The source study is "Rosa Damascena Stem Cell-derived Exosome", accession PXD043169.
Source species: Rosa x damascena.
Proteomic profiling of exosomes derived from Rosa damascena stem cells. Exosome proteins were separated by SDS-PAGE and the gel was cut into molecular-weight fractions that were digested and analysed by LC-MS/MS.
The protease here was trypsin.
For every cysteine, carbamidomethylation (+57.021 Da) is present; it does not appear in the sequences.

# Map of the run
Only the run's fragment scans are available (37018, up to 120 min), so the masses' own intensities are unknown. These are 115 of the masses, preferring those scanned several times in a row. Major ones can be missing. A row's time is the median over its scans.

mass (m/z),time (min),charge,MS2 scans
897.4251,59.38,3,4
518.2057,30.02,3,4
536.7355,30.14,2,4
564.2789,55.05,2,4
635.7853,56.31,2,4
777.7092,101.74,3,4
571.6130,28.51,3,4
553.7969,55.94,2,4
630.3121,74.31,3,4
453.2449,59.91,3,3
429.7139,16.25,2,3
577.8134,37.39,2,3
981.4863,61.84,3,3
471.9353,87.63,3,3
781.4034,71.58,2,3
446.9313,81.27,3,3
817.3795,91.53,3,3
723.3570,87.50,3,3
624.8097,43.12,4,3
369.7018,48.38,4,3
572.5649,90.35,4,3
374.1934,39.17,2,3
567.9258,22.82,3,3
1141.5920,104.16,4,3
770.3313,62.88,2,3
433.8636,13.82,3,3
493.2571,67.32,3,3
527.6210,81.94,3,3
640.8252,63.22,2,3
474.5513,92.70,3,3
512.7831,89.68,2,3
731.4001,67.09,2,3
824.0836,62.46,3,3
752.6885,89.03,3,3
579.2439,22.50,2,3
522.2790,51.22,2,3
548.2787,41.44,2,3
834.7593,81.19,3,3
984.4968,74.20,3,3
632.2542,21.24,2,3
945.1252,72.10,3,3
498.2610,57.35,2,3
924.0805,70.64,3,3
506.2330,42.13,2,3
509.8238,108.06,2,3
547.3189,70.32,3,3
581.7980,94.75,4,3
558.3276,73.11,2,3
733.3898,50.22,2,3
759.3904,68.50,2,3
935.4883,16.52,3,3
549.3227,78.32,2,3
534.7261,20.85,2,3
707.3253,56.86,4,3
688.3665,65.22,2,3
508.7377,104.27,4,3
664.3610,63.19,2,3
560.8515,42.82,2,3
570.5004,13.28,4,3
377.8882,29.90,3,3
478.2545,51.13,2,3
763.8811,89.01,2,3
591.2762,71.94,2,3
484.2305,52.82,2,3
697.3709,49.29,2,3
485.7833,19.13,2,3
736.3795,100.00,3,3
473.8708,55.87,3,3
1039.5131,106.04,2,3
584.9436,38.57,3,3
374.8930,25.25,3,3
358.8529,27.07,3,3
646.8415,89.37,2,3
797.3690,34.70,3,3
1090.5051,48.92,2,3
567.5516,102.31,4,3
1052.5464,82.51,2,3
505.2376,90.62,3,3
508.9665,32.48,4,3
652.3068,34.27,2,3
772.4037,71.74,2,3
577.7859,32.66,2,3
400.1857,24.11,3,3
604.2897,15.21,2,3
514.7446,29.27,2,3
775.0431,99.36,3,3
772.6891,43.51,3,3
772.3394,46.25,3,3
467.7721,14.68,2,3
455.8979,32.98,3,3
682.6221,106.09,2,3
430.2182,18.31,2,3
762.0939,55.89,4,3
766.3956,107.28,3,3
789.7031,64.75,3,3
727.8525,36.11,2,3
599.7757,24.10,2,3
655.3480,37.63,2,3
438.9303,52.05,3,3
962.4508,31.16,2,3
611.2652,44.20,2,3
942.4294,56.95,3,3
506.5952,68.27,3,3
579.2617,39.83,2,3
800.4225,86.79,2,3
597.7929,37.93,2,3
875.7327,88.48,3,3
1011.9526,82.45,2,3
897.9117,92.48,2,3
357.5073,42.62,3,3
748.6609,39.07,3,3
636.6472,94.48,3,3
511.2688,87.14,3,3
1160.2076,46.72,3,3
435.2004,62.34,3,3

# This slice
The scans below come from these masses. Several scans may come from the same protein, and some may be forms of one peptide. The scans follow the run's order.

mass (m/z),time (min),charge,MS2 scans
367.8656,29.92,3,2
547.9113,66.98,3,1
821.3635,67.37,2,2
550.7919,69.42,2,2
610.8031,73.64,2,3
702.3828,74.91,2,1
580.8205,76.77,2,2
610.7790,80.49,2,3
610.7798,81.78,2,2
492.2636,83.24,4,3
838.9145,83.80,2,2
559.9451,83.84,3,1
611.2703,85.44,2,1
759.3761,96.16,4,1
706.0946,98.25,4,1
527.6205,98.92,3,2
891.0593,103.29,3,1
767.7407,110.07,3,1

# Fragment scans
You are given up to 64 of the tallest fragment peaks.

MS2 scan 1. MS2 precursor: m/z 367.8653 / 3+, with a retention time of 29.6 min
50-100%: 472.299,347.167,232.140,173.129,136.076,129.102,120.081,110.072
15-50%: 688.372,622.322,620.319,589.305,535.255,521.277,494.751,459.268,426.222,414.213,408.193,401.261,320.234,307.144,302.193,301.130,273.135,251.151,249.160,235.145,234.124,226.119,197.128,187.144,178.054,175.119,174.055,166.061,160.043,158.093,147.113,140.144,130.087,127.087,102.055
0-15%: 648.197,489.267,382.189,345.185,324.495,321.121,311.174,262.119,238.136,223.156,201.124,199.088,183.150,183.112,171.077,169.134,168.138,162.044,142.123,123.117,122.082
Annotation: y1 (175.119), y2 (232.140), y3 (347.167), y4 2+ (238.136), y5 (589.305), y6 (688.372), y7 2+ (426.222), y8 2+ (494.751), b2 (251.151), b3 (414.213), y1-NH3 (158.093), a2 (223.156), imm H (110.072), imm Y (136.076)
Candidate sequences: {"IHYVNKDGR": "99%"}
From: Alpha-mannosidase (RchiOBHm_Chr2g0176491, A0A2P6S6R7, Rosa chinensis)

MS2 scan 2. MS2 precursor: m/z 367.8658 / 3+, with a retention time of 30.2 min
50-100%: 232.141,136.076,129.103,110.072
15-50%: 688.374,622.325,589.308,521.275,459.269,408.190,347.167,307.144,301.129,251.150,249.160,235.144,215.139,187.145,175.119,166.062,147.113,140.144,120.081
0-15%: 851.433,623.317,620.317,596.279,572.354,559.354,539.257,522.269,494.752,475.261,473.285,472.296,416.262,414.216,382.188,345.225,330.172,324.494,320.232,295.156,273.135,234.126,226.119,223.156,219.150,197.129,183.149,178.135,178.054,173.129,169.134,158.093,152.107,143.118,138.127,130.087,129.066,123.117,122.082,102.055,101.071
Same precursor as scan 1. The peaks in common include that scan's b2, b3, y1, y2, y3, y5, y6 and y8 2+.
Annotation: y1 (175.119), y2 (232.141), y3 (347.167), y4 (475.261), y5 (589.308), y5 2+ (295.156), y6 (688.374), y7 (851.433), y8 2+ (494.752), y8 3+ (330.172), b2 (251.150), b3 (414.216), y1-NH3 (158.093), a2 (223.156), imm H (110.072), imm Y (136.076)
Candidate sequences: {"IHYVNKDGR": "99%"}
From: Alpha-mannosidase (RchiOBHm_Chr2g0176491, A0A2P6S6R7, Rosa chinensis)

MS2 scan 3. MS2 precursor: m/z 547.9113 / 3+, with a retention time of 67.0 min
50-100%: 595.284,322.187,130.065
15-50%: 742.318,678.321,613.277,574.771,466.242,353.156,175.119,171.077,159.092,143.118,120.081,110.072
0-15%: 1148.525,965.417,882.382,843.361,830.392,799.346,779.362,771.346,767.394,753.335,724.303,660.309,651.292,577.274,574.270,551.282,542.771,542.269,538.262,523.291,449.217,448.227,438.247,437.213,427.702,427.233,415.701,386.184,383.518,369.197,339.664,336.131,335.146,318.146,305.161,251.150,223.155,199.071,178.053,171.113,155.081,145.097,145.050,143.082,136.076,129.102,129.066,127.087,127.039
Annotation: y1 (175.119), y2 (322.187), y3 (437.213), y4 (538.262), y5 (595.284), y6 (742.318), y7 (843.361), b3 (353.156), b4 (466.242), b5 (613.277), y2-NH3 (305.161), y5-H2O (577.274), y6-CH4SO (678.321), y6-H2O (724.303), b2-NH3 (199.071), b3-H2O (335.146), b3-NH3 (336.131), b4-H2O (448.227), b4-NH3 (449.217), a4 (438.247), internal-HI-CO (223.155), internal-HI (251.150), imm H (110.072), imm F (120.081), imm W (159.092)
Candidate sequences: {"TNHIM(ox)WTM(ox)GTDFR": "99%"}
From: Alpha-mannosidase (RchiOBHm_Chr2g0176491, A0A2P6S6R7, Rosa chinensis)

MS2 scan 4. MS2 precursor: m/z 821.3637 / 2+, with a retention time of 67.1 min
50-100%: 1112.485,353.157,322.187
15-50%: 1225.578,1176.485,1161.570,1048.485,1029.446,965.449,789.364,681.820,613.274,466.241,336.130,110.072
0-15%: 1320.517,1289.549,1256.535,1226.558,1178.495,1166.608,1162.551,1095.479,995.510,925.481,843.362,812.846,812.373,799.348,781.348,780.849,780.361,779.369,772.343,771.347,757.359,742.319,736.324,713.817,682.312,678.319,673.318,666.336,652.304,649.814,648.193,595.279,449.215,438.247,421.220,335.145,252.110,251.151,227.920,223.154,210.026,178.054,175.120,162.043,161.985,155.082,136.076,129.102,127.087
Same neutral mass as scan 3, at another charge and at about the same time. Shared peaks include scan 3's b3, b4, b5, y1, y2, y5, y6 and y7.
Annotation: y1 (175.120), y2 (322.187), y5 (595.279), y6 (742.319), y7 (843.362), y8 (1029.446), y9 (1176.485), y10 (1289.549), y11 2+ (713.817), b3 (353.157), b4 (466.241), b5 (613.274), b6 (799.348), b11 (1320.517), y6-CH4SO (678.319), y7-CH4SO (779.369), y8-CH4SO (965.449), y9-CH4SO (1112.485), y11-CH4SO 2+ (681.820), b3-H2O (335.145), b3-NH3 (336.130), b4-NH3 (449.215), b6-H2O (781.348), b11-CH4SO (1256.535), a4 (438.247), parent-CH4SO 2+ (789.364), parent-NH3 2+ (812.846), internal-HI-CO (223.154), internal-HI (251.151), internal-NH (252.110), imm H (110.072)
Candidate sequences: {"TNHIM(ox)WTM(ox)GTDFR": "99%"}
From: Alpha-mannosidase (RchiOBHm_Chr2g0176491, A0A2P6S6R7, Rosa chinensis)

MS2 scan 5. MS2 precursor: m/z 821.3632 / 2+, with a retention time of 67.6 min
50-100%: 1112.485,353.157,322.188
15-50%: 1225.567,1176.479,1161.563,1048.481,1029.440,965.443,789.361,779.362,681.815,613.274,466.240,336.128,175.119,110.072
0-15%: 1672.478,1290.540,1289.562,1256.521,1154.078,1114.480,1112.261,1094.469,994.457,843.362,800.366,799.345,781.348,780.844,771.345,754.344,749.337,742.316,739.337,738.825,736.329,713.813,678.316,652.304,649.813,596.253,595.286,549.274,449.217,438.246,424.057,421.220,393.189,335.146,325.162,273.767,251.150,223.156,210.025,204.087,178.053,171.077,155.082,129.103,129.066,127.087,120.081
The same neutral mass as scan 3, at another charge. Shared peaks include that scan's b3, b4, b5, y1, y2, y5, y6 and y7.
Annotation: y1 (175.119), y2 (322.188), y5 (595.286), y6 (742.316), y7 (843.362), y8 (1029.440), y9 (1176.479), y10 (1289.562), y11 2+ (713.813), b3 (353.157), b4 (466.240), b5 (613.274), b6 (799.345), y6-CH4SO (678.316), y7-CH4SO (779.362), y8-CH4SO (965.443), y9-CH4SO (1112.485), y10-CH4SO (1225.567), y11-CH4SO 2+ (681.815), b3-H2O (335.146), b3-NH3 (336.128), b4-NH3 (449.217), b5-CH4SO (549.274), b5-NH3 (596.253), b6-H2O (781.348), a3 (325.162), a4 (438.246), parent-CH4SO 2+ (789.361), internal-HI-CO (223.156), internal-HI (251.150), imm H (110.072), imm F (120.081)
Candidate sequences: {"TNHIM(ox)WTM(ox)GTDFR": "99%"}
From: Alpha-mannosidase (RchiOBHm_Chr2g0176491, A0A2P6S6R7, Rosa chinensis)

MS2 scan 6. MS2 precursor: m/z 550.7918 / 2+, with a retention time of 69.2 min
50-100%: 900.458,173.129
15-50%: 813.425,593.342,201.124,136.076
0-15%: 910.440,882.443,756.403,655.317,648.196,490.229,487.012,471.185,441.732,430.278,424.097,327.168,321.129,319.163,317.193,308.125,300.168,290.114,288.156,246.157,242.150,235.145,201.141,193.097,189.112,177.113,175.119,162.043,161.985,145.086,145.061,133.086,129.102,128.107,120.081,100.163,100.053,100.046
Annotation: y1 (175.119), y2 (246.157), y3 (317.193), y4 (430.278), y5 (593.342), y6 (756.403), y7 (813.425), y8 (900.458), b2 (201.124), b3 (288.156), y3-NH3 (300.168), y8-H2O (882.443), y8-H2O 2+ (441.732), b4-H2O (327.168), b5-H2O (490.229), a2 (173.129), internal-SG (145.061), internal-SGY-H2O (290.114), internal-SGY (308.125), internal-SGYY (471.185), imm Y (136.076)
Candidate sequences: {"SLSGYYLAAR": "99%"}
From: Alpha-mannosidase (RchiOBHm_Chr2g0176491, A0A2P6S6R7, Rosa chinensis)

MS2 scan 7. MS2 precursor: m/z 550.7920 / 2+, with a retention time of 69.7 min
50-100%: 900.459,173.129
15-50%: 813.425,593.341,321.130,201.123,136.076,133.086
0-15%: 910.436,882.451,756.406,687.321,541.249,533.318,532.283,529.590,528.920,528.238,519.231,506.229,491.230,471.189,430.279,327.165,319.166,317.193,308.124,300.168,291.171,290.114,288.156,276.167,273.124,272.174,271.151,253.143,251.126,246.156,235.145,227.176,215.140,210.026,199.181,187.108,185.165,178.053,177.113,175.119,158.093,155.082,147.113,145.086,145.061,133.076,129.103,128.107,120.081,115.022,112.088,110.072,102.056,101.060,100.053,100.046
Same precursor as scan 6. The peaks in common include scan 6's y1, y2, y3, y4, y5, y6, y7 and y8.
Annotation: y1 (175.119), y2 (246.156), y3 (317.193), y4 (430.279), y5 (593.341), y6 (756.406), y7 (813.425), y8 (900.459), b2 (201.123), b3 (288.156), y1-NH3 (158.093), y3-NH3 (300.168), y8-H2O (882.451), b4-H2O (327.165), a2 (173.129), internal-SG (145.061), internal-SGY-H2O (290.114), internal-SGY (308.124), internal-SGYY (471.189), imm R-NH3 (112.088), imm Y (136.076)
Candidate sequences: {"SLSGYYLAAR": "99%"}
From: Alpha-mannosidase (RchiOBHm_Chr2g0176491, A0A2P6S6R7, Rosa chinensis)

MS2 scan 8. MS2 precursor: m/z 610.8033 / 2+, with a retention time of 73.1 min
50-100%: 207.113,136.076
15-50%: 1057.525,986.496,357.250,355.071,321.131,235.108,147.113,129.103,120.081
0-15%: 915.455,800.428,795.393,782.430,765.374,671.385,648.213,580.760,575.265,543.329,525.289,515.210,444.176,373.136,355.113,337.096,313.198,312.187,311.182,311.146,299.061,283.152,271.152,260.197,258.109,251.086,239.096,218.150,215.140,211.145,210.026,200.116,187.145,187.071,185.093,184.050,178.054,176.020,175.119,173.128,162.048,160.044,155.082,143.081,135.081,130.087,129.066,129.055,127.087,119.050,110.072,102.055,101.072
Annotation: y1 (147.113), y2 (260.197), y3 (357.250), y4 (543.329), y5 (671.385), y6 (800.428), y7 (915.455), y8 (986.496), y9 (1057.525), b2 (235.108), y1-H2O (129.103), y1-NH3 (130.087), a2 (207.113), internal-AA (143.081), internal-AD (187.071), internal-PL (211.145), internal-EQ (258.109), internal-DEQ (373.136), internal-ADEQ (444.176), imm Q (101.072), imm E (102.055), imm Y (136.076)
Candidate sequences: {"YAADEQWPLK": "99%"}
From: Alpha-mannosidase (RchiOBHm_Chr2g0176491, A0A2P6S6R7, Rosa chinensis)

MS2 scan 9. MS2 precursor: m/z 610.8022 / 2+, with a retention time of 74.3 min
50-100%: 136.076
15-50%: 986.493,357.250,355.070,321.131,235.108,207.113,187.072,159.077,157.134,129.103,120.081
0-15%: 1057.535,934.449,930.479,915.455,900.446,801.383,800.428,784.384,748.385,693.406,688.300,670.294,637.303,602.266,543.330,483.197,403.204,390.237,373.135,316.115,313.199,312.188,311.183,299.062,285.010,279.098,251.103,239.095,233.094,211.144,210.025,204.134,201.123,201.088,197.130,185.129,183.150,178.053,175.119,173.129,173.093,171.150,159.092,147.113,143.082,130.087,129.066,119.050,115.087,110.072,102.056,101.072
Same precursor as scan 8. The peaks in common include that scan's b2, y1, y3, y4, y6, y7, y8 and y9.
Annotation: y1 (147.113), y3 (357.250), y4 (543.330), y6 (800.428), y7 (915.455), y8 (986.493), y9 (1057.535), b2 (235.108), y1-H2O (129.103), y1-NH3 (130.087), a2 (207.113), internal-AA-CO (115.087), internal-AA (143.082), internal-AD-CO (159.077), internal-PL-CO (183.150), internal-AD (187.072), internal-PL (211.144), internal-ADE (316.115), internal-DEQ (373.135), imm Q (101.072), imm E (102.056), imm Y (136.076), imm W (159.092)
Candidate sequences: {"YAADEQWPLK": "99%"}
From: Alpha-mannosidase (RchiOBHm_Chr2g0176491, A0A2P6S6R7, Rosa chinensis)

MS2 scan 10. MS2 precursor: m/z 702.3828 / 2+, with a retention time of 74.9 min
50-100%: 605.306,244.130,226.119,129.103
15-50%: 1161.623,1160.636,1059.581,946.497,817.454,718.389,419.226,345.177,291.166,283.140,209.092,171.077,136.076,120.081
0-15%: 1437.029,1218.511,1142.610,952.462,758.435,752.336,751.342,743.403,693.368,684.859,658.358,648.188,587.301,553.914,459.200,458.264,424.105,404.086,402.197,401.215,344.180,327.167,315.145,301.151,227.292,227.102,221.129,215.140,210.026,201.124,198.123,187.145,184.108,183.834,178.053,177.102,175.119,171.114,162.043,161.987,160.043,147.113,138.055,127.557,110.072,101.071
Annotation: y1 (147.113), y3 (291.166), y4 (419.226), y5 (605.306), y6 (718.389), y7 (817.454), y8 (946.497), y9 (1059.581), y10 (1160.636), b2 (244.130), b3 (345.177), b4 (458.264), b5 (587.301), y1-H2O (129.103), y4-H2O (401.215), y4-NH3 (402.197), y10-H2O (1142.610), b2-H2O (226.119), b2-NH3 (227.102), b3-H2O (327.167), parent-H2O 2+ (693.368), internal-TL-CO (187.145), internal-TL (215.140), internal-WQ (315.145), internal-TLE (344.180), internal-WQGS (459.200), imm Q (101.071)
Candidate sequences: {"DKTLEVIWQGSK": "99%"}
From: Alpha-mannosidase (RchiOBHm_Chr2g0176491, A0A2P6S6R7, Rosa chinensis)

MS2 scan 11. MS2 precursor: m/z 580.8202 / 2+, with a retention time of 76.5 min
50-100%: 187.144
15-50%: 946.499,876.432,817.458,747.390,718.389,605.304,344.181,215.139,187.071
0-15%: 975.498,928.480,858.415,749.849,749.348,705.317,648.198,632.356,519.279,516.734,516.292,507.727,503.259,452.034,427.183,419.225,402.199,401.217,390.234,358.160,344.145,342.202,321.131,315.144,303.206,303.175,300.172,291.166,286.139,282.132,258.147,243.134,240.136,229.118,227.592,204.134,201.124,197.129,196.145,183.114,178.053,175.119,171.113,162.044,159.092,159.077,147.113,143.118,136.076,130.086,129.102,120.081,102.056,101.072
Relative to scan 10, the neutral mass is about 243.13 Da lighter. Recurring here: that scan's y1, y3, y4, y5, y6, y7 and y8. Moved by the same mass: scan 10's b4 to 215.139 (b2 here), b5 to 344.181 (b3 here).
Annotation: y1 (147.113), y3 (291.166), y4 (419.225), y5 (605.304), y6 (718.389), y7 (817.458), y8 (946.499), b2 (215.139), b3 (344.181), y1-H2O (129.102), y1-NH3 (130.086), y4-H2O (401.217), y4-NH3 (402.199), y8-H2O (928.480), b2-H2O (197.129), a2 (187.144), internal-EV-CO (201.124), internal-EV (229.118), internal-LE (243.134), internal-IW (300.172), internal-WQ (315.144), internal-LEV (342.202), imm Q (101.072), imm E (102.056), imm W (159.092)
Candidate sequences: {"TLEVIWQGSK": "99%"}
From: Alpha-mannosidase (RchiOBHm_Chr2g0176491, A0A2P6S6R7, Rosa chinensis)
Likely also present: DAVEDLESVGK [z=2] - b2 (187.071), y2 (204.134), b3 (286.139), y4 (390.234), y5 (519.279), y7 (747.390), y8 (876.432), y9 (975.498)

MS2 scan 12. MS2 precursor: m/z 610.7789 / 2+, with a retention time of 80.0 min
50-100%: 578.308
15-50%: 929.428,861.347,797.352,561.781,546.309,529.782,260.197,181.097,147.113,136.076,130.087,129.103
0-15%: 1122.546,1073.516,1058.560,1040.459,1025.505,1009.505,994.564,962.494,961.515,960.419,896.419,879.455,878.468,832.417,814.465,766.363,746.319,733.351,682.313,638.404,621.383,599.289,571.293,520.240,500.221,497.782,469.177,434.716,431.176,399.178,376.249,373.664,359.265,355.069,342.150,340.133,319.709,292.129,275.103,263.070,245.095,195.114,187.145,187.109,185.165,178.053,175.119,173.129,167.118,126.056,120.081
Annotation: y1 (175.119), y6 (766.363), y7 (929.428), b2 (292.129), y8-NH3 (1040.459), y8-H2O 2+ (520.240), b2-NH3 (275.103), imm F (120.081), imm Y (136.076)
Candidate sequences: {"YQYGNSWFR": "90%"}
From: Alpha-mannosidase (RchiOBHm_Chr2g0176491, A0A2P6S6R7, Rosa chinensis)

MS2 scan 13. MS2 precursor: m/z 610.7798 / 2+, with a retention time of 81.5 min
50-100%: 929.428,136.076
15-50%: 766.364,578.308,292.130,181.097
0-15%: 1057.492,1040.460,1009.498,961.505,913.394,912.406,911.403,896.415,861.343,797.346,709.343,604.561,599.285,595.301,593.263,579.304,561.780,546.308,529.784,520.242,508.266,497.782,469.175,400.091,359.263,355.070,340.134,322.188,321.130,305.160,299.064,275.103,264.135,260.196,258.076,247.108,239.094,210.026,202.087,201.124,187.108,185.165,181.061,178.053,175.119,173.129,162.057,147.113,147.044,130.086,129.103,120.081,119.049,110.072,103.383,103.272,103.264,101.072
Same precursor as scan 12, but 2 min later. The peaks in common include that scan's b2, y1, y6 and y7.
Annotation: y1 (175.119), y2 (322.188), y3 (508.266), y4 (595.301), y5 (709.343), y6 (766.364), y7 (929.428), y8 (1057.492), b2 (292.130), y2-NH3 (305.160), y7-NH3 (912.406), y8-NH3 (1040.460), y8-H2O 2+ (520.242), b2-NH3 (275.103), a2 (264.135), imm Q (101.072), imm F (120.081), imm Y (136.076)
Candidate sequences: {"YQYGNSWFR": "99%"}
From: Alpha-mannosidase (RchiOBHm_Chr2g0176491, A0A2P6S6R7, Rosa chinensis)

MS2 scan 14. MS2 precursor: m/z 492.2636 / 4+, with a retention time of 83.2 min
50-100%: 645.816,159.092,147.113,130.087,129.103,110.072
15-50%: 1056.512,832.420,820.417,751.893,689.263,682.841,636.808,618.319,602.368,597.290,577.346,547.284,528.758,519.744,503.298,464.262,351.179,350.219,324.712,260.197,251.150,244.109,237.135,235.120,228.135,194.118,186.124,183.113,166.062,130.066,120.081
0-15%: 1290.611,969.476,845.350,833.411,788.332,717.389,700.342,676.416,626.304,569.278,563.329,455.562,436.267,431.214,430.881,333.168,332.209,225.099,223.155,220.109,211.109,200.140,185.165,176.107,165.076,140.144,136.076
Annotation: y1 (147.113), y2 (260.197), y4 (503.298), y5 (602.368), y6 (717.389), y7 (832.420), y8 (969.476), y9 (1056.512), y9 2+ (528.758), y10 2+ (597.290), y11 2+ (645.816), y11 3+ (430.881), y13 2+ (751.893), y14 2+ (820.417), y14 3+ (547.284), y16 3+ (618.319), b2 (228.135), b4 (464.262), b5 (577.346), b6 (676.416), b12 2+ (682.841), b12 3+ (455.562), y1-H2O (129.103), y1-NH3 (130.087), y11-H2O 2+ (636.808), b2-NH3 (211.109), a2 (200.140), a4 (436.267), internal-HL-CO (223.155), internal-HS (225.099), internal-PH (235.120), internal-VH (237.135), internal-GW (244.109), internal-HL (251.150), internal-VHL (350.219), internal-NVH (351.179), internal-PHSHDD (689.263), imm H (110.072), imm W (159.092), y11 3+ M+1 (431.214)
Candidate sequences: {"LNVHLVPHSHDDVGWLK": "99%"}
From: Alpha-mannosidase (RchiOBHm_Chr2g0176491, A0A2P6S6R7, Rosa chinensis)

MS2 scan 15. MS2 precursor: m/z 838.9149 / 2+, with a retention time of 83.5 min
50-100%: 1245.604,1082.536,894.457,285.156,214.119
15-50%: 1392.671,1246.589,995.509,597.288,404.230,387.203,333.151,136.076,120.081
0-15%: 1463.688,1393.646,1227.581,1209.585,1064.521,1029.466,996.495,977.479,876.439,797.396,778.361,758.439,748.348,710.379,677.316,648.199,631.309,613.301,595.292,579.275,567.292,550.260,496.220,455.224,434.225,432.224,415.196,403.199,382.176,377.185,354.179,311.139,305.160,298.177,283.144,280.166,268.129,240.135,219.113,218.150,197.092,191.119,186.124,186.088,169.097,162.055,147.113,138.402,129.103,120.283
Annotation: y1 (147.113), y2 (218.150), y4 (434.225), y5 (597.288), y6 (710.379), y8 (894.457), y9 (995.509), y10 (1082.536), y11 (1245.604), y12 (1392.671), b2 (214.119), b3 (285.156), b4 (432.224), b5 (595.292), y1-H2O (129.103), y5-H2O (579.275), y8-H2O (876.439), y10-H2O (1064.521), y11-H2O (1227.581), b2-NH3 (197.092), b3-NH3 (268.129), b4-NH3 (415.196), a2 (186.124), a4 (404.230), a5 (567.292), internal-NA (186.088), internal-AF-CO (191.119), internal-AF (219.113), internal-PSI-H2O (280.166), internal-FY-CO (283.144), internal-PSI (298.177), internal-FY (311.139), internal-AFY (382.176), internal-NAFY (496.220), internal-PSIYTD (677.316), imm F (120.081), imm Y (136.076)
Candidate sequences: {"VNAFYSTPSIYTDAK": "99%"}
From: Alpha-mannosidase (RchiOBHm_Chr2g0176491, A0A2P6S6R7, Rosa chinensis)

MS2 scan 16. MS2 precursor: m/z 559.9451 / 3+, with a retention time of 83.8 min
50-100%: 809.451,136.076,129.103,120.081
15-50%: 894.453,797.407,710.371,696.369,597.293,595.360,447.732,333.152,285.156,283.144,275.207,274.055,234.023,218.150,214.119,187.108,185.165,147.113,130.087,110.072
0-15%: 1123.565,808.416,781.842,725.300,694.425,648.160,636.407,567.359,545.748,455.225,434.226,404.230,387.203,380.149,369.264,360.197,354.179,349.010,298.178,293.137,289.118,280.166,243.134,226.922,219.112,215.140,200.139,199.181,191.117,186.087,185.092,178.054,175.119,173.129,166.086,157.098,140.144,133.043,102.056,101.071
Annotation: y1 (147.113), y2 (218.150), y4 (434.226), y5 (597.293), y6 (710.371), y7 (797.407), y8 (894.453), y8 2+ (447.732), b2 (214.119), b3 (285.156), y1-H2O (129.103), y1-NH3 (130.087), y2-H2O (200.139), internal-PS-CO (157.098), internal-PS (185.092), internal-NA (186.087), internal-AF-CO (191.117), internal-AF (219.112), internal-PSI-H2O (280.166), internal-PSI (298.178), imm F (120.081), imm Y (136.076)
Candidate sequences: {"VNAFYSTPSIYTDAK at M+1": "99%"}
From: Alpha-mannosidase (RchiOBHm_Chr2g0176491, A0A2P6S6R7, Rosa chinensis)

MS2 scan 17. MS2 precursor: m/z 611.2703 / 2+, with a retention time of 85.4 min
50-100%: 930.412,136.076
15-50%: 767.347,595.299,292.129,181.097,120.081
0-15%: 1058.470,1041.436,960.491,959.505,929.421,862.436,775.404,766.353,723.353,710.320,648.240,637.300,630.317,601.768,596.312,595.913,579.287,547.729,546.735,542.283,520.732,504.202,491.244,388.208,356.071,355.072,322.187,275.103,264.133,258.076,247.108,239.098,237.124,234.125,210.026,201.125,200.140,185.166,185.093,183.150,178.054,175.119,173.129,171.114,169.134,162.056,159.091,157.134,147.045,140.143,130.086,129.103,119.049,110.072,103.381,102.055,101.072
Compared with scan 13, the neutral mass is about 0.98 Da heavier. The peaks in common include scan 13's b2, y1, y2 and y4. Shifted by that mass: scan 13's y5 to 710.320, y6 to 767.347, y7 to 930.412, y8 to 1058.470.
Annotation: y1 (175.119), y2 (322.187), y4 (595.299), y5 (710.320), y6 (767.347), y7 (930.412), y8 (1058.470), b2 (292.129), y3-NH3 (491.244), y8-NH3 (1041.436), y8-H2O 2+ (520.732), b2-NH3 (275.103), a2 (264.133), imm Q (101.072), imm F (120.081), imm Y (136.076), imm W (159.091)
Candidate sequences: {"YQYGN(deam)SWFR": "99%"}
From: Alpha-mannosidase (RchiOBHm_Chr2g0176491, A0A2P6S6R7, Rosa chinensis)

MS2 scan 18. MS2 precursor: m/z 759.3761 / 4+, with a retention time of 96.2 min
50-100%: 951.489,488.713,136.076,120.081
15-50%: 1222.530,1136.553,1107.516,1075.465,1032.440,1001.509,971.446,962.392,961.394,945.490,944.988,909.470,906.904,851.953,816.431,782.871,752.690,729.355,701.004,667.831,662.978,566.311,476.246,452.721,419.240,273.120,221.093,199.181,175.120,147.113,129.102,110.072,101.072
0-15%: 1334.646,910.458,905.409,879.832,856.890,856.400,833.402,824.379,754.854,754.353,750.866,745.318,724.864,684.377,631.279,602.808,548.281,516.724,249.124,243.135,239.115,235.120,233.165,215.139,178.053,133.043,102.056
Annotation: y1 (175.120), y5 (548.281), y8 (833.402), y10 (1107.516), y12 (1334.646), y12 2+ (667.831), y15 2+ (816.431), y16 2+ (851.953), y17 2+ (909.470), y18 2+ (944.988), y19 2+ (1001.509), b7 (631.279), b8 (745.318), b10 (961.394), b11 (1032.440), b11 2+ (516.724), y22-NH3 2+ (1136.553), parent-NH3 4+ (754.854), imm Q (101.072), imm H (110.072), y18 2+ M+1 (945.490), b10 M+1 (962.392)
Candidate sequences: {"GRSDSGANTDALADALAIVQHHDAVSGTQR at M+1": "90%"}
From: Alpha-mannosidase (RchiOBHm_Chr2g0176491, A0A2P6S6R7, Rosa chinensis)

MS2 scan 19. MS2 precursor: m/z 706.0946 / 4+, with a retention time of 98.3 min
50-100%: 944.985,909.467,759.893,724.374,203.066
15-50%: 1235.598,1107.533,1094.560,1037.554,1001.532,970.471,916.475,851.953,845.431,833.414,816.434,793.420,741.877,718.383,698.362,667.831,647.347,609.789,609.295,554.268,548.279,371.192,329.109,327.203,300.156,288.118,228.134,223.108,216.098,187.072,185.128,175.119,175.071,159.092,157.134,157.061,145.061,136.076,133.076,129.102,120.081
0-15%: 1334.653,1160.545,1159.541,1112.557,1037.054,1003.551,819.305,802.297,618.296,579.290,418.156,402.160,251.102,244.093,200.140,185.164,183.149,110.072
Annotation: y1 (175.119), y5 (548.279), y6 (647.347), y7 (718.383), y8 (833.414), y9 (970.471), y10 (1107.533), y10 2+ (554.268), y11 (1235.598), y11 2+ (618.296), y12 (1334.653), y12 2+ (667.831), y13 2+ (724.374), y14 2+ (759.893), y15 2+ (816.434), y16 2+ (851.953), y17 2+ (909.467), y18 2+ (944.985), y19 2+ (1001.532), y20 2+ (1037.054), y21 2+ (1094.560), b2 (203.066), b5 (418.156), b9 (819.305), y11-H2O 2+ (609.295), y11-NH3 2+ (609.789), b4-H2O (329.109), a2 (175.071), internal-SG (145.061), internal-AL-CO (157.134), internal-AL (185.128), internal-DA (187.072), internal-VQ-CO (200.140), internal-NT (216.098), internal-VQ (228.134), internal-TDA (288.118), internal-DAL (300.156), internal-DALA (371.192), internal-ANTD (402.160), imm H (110.072), y20 2+ M+1 (1037.554)
Candidate sequences: {"SDSGANTDALADALAIVQHHDAVSGTQR at M+1": "98%"}
From: Alpha-mannosidase (RchiOBHm_Chr2g0176491, A0A2P6S6R7, Rosa chinensis)

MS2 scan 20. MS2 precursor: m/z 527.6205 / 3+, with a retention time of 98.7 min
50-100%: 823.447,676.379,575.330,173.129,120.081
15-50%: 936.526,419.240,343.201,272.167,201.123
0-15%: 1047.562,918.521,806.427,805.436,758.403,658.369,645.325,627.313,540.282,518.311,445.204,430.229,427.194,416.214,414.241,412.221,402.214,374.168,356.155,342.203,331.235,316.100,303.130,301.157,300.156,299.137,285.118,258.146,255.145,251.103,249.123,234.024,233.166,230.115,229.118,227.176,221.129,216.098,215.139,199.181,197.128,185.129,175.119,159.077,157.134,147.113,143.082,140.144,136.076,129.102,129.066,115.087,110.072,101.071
Annotation: y1 (175.119), y2 (272.167), y3 (419.240), y4 (518.311), y5 (575.330), y6 (676.379), y7 (823.447), y7 2+ (412.221), y8 (936.526), b2 (201.123), b4 (343.201), b5 (430.229), b7 (645.325), b8 (758.403), y2-NH3 (255.145), y3-NH3 (402.214), y6-H2O (658.369), y7-H2O (805.436), y7-NH3 (806.427), y8-H2O (918.521), y9-NH3 (1047.562), b7-H2O (627.313), a2 (173.129), internal-AA-CO (115.087), internal-AA (143.082), internal-LA-CO (157.134), internal-AS (159.077), internal-LA (185.129), internal-SQ (216.098), internal-FT-CO (221.129), internal-AAS (230.115), internal-FT (249.123), internal-TGV (258.146), internal-SSQ-H2O (285.118), internal-SSQ (303.130), internal-ASSQ (374.168), internal-SSQI (416.214), imm Q (101.071), imm F (120.081)
Candidate sequences: {"SLAASSQIFTGVFPR": "99%"}
From: Alpha-mannosidase (RchiOBHm_Chr2g0176491, A0A2P6S6R7, Rosa chinensis)

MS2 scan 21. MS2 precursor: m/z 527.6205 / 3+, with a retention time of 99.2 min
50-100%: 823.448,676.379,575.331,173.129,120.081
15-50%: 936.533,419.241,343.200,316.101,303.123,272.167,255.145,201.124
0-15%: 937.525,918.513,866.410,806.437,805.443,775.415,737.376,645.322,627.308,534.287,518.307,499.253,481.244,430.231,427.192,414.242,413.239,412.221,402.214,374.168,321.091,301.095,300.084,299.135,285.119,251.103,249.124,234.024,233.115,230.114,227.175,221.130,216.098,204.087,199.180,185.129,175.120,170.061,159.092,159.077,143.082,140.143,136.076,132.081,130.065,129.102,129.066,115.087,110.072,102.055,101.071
The same precursor as scan 20. Recurring here: that scan's b7, y1, y3, y4, y5, y6, y7 and y8.
Annotation: y1 (175.120), y3 (419.241), y4 (518.307), y5 (575.331), y6 (676.379), y7 (823.448), y8 (936.533), b2 (201.124), b4 (343.200), b5 (430.231), b7 (645.322), y2-NH3 (255.145), y3-NH3 (402.214), y7-H2O (805.443), y8-H2O (918.513), b6-H2O (499.253), b7-H2O (627.308), a2 (173.129), internal-AA-CO (115.087), internal-AA (143.082), internal-AS (159.077), internal-LA (185.129), internal-SQ (216.098), internal-FT-CO (221.130), internal-AAS (230.114), internal-FT (249.124), internal-ASSQ (374.168), imm Q (101.071), imm F (120.081)
Candidate sequences: {"SLAASSQIFTGVFPR": "99%"}
From: Alpha-mannosidase (RchiOBHm_Chr2g0176491, A0A2P6S6R7, Rosa chinensis)

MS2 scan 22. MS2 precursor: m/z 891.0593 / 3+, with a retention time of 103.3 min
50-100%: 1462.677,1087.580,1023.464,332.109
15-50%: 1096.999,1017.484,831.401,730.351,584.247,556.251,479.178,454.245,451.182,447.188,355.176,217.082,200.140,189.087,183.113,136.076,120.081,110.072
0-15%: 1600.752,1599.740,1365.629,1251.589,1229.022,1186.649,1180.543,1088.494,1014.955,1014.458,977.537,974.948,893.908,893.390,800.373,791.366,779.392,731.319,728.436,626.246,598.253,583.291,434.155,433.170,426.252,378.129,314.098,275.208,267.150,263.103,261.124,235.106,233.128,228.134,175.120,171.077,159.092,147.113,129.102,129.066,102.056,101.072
Annotation: y1 (175.120), y6 (730.351), y7 (831.401), y8 (1017.484), y9 (1180.543), y10 (1251.589), y11 (1365.629), y12 (1462.677), y13 (1599.740), y13 2+ (800.373), y16 2+ (974.948), y17 2+ (1023.464), y18 2+ (1096.999), b2 (217.082), b3 (332.109), b4 (479.178), b5 (626.246), y13-H2O 2+ (791.366), y17-H2O 2+ (1014.458), y17-NH3 2+ (1014.955), y18-NH3 2+ (1088.494), b3-H2O (314.098), a2 (189.087), a4 (451.182), a5 (598.253), internal-PY-CO (233.128), internal-PY (261.124), internal-DF (263.103), internal-DDF (378.129), internal-PYAD (447.188), internal-PYADH (584.247), imm H (110.072), imm F (120.081), imm Y (136.076), imm W (159.092), y13 M+1 (1600.752)
Candidate sequences: {"TDDFFPYADHPNAYWTGYFTSR": "99%"}
From: Alpha-mannosidase (RchiOBHm_Chr2g0176491, A0A2P6S6R7, Rosa chinensis)

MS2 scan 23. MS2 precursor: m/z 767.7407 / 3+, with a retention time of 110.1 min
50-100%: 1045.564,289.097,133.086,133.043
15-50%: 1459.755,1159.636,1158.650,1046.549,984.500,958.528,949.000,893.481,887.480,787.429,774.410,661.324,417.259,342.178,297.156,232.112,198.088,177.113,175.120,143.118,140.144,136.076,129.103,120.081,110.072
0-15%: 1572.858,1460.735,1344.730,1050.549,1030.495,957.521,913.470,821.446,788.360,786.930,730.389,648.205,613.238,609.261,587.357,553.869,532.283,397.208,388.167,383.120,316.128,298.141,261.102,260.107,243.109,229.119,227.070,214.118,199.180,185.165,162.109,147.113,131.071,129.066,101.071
Annotation: y1 (175.120), y3 (417.259), y4 (532.283), y5 (661.324), y6 (774.410), y7 (887.480), y8 (958.528), y9 (1045.564), y10 (1158.650), y12 (1344.730), y13 (1459.755), y13 2+ (730.389), y14 (1572.858), y14 2+ (786.930), y16 2+ (893.481), y17 2+ (957.521), b2 (129.066), b3 (289.097), b4 (388.167), y17-NH3 2+ (949.000), b6-NH3 (613.238), a2 (101.071), a3 (261.102), internal-VQN (342.178), imm C(cam) (133.043)
Candidate sequences: {"GACVQNVIDSVISALLEDKNR": "90%"}
From: Alpha-mannosidase (RchiOBHm_Chr2g0176491, A0A2P6S6R7, Rosa chinensis)

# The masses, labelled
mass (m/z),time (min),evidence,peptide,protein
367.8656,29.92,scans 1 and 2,IHYVNKDGR,Alpha-mannosidase (A0A2P6S6R7)
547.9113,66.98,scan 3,TNHIM(ox)WTM(ox)GTDFR,Alpha-mannosidase (A0A2P6S6R7)
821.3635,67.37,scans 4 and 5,TNHIM(ox)WTM(ox)GTDFR,Alpha-mannosidase (A0A2P6S6R7)
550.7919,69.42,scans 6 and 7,SLSGYYLAAR,Alpha-mannosidase (A0A2P6S6R7)
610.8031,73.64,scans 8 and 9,YAADEQWPLK,Alpha-mannosidase (A0A2P6S6R7)
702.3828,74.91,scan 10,DKTLEVIWQGSK,Alpha-mannosidase (A0A2P6S6R7)
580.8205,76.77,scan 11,TLEVIWQGSK,Alpha-mannosidase (A0A2P6S6R7)
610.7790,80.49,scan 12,YQYGNSWFR,Alpha-mannosidase (A0A2P6S6R7)
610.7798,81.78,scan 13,YQYGNSWFR,Alpha-mannosidase (A0A2P6S6R7)
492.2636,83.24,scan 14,LNVHLVPHSHDDVGWLK,Alpha-mannosidase (A0A2P6S6R7)
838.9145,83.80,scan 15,VNAFYSTPSIYTDAK,Alpha-mannosidase (A0A2P6S6R7)
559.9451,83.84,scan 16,VNAFYSTPSIYTDAK at M+1,Alpha-mannosidase (A0A2P6S6R7)
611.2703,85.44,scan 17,YQYGN(deam)SWFR,Alpha-mannosidase (A0A2P6S6R7)
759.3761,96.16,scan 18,GRSDSGANTDALADALAIVQHHDAVSGTQR at M+1,Alpha-mannosidase (A0A2P6S6R7)
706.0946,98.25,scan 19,SDSGANTDALADALAIVQHHDAVSGTQR at M+1,Alpha-mannosidase (A0A2P6S6R7)
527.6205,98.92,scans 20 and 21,SLAASSQIFTGVFPR,Alpha-mannosidase (A0A2P6S6R7)
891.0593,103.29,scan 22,TDDFFPYADHPNAYWTGYFTSR,Alpha-mannosidase (A0A2P6S6R7)
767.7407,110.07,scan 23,GACVQNVIDSVISALLEDKNR,Alpha-mannosidase (A0A2P6S6R7)

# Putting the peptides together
- Scans 1, 2, 3, 4, 5, 6, 7, 8, 9, 10, 11, 12, 13, 14, 15, 16, 17, 18, 19, 20, 21, 22 and 23: 14 peptides of Alpha-mannosidase (RchiOBHm_Chr2g0176491, A0A2P6S6R7, Rosa chinensis). These scans cover residues 40-56, 71-91, 208-234, 284-305, 311-366, 375-384 and 391-420 of its 1021 residues.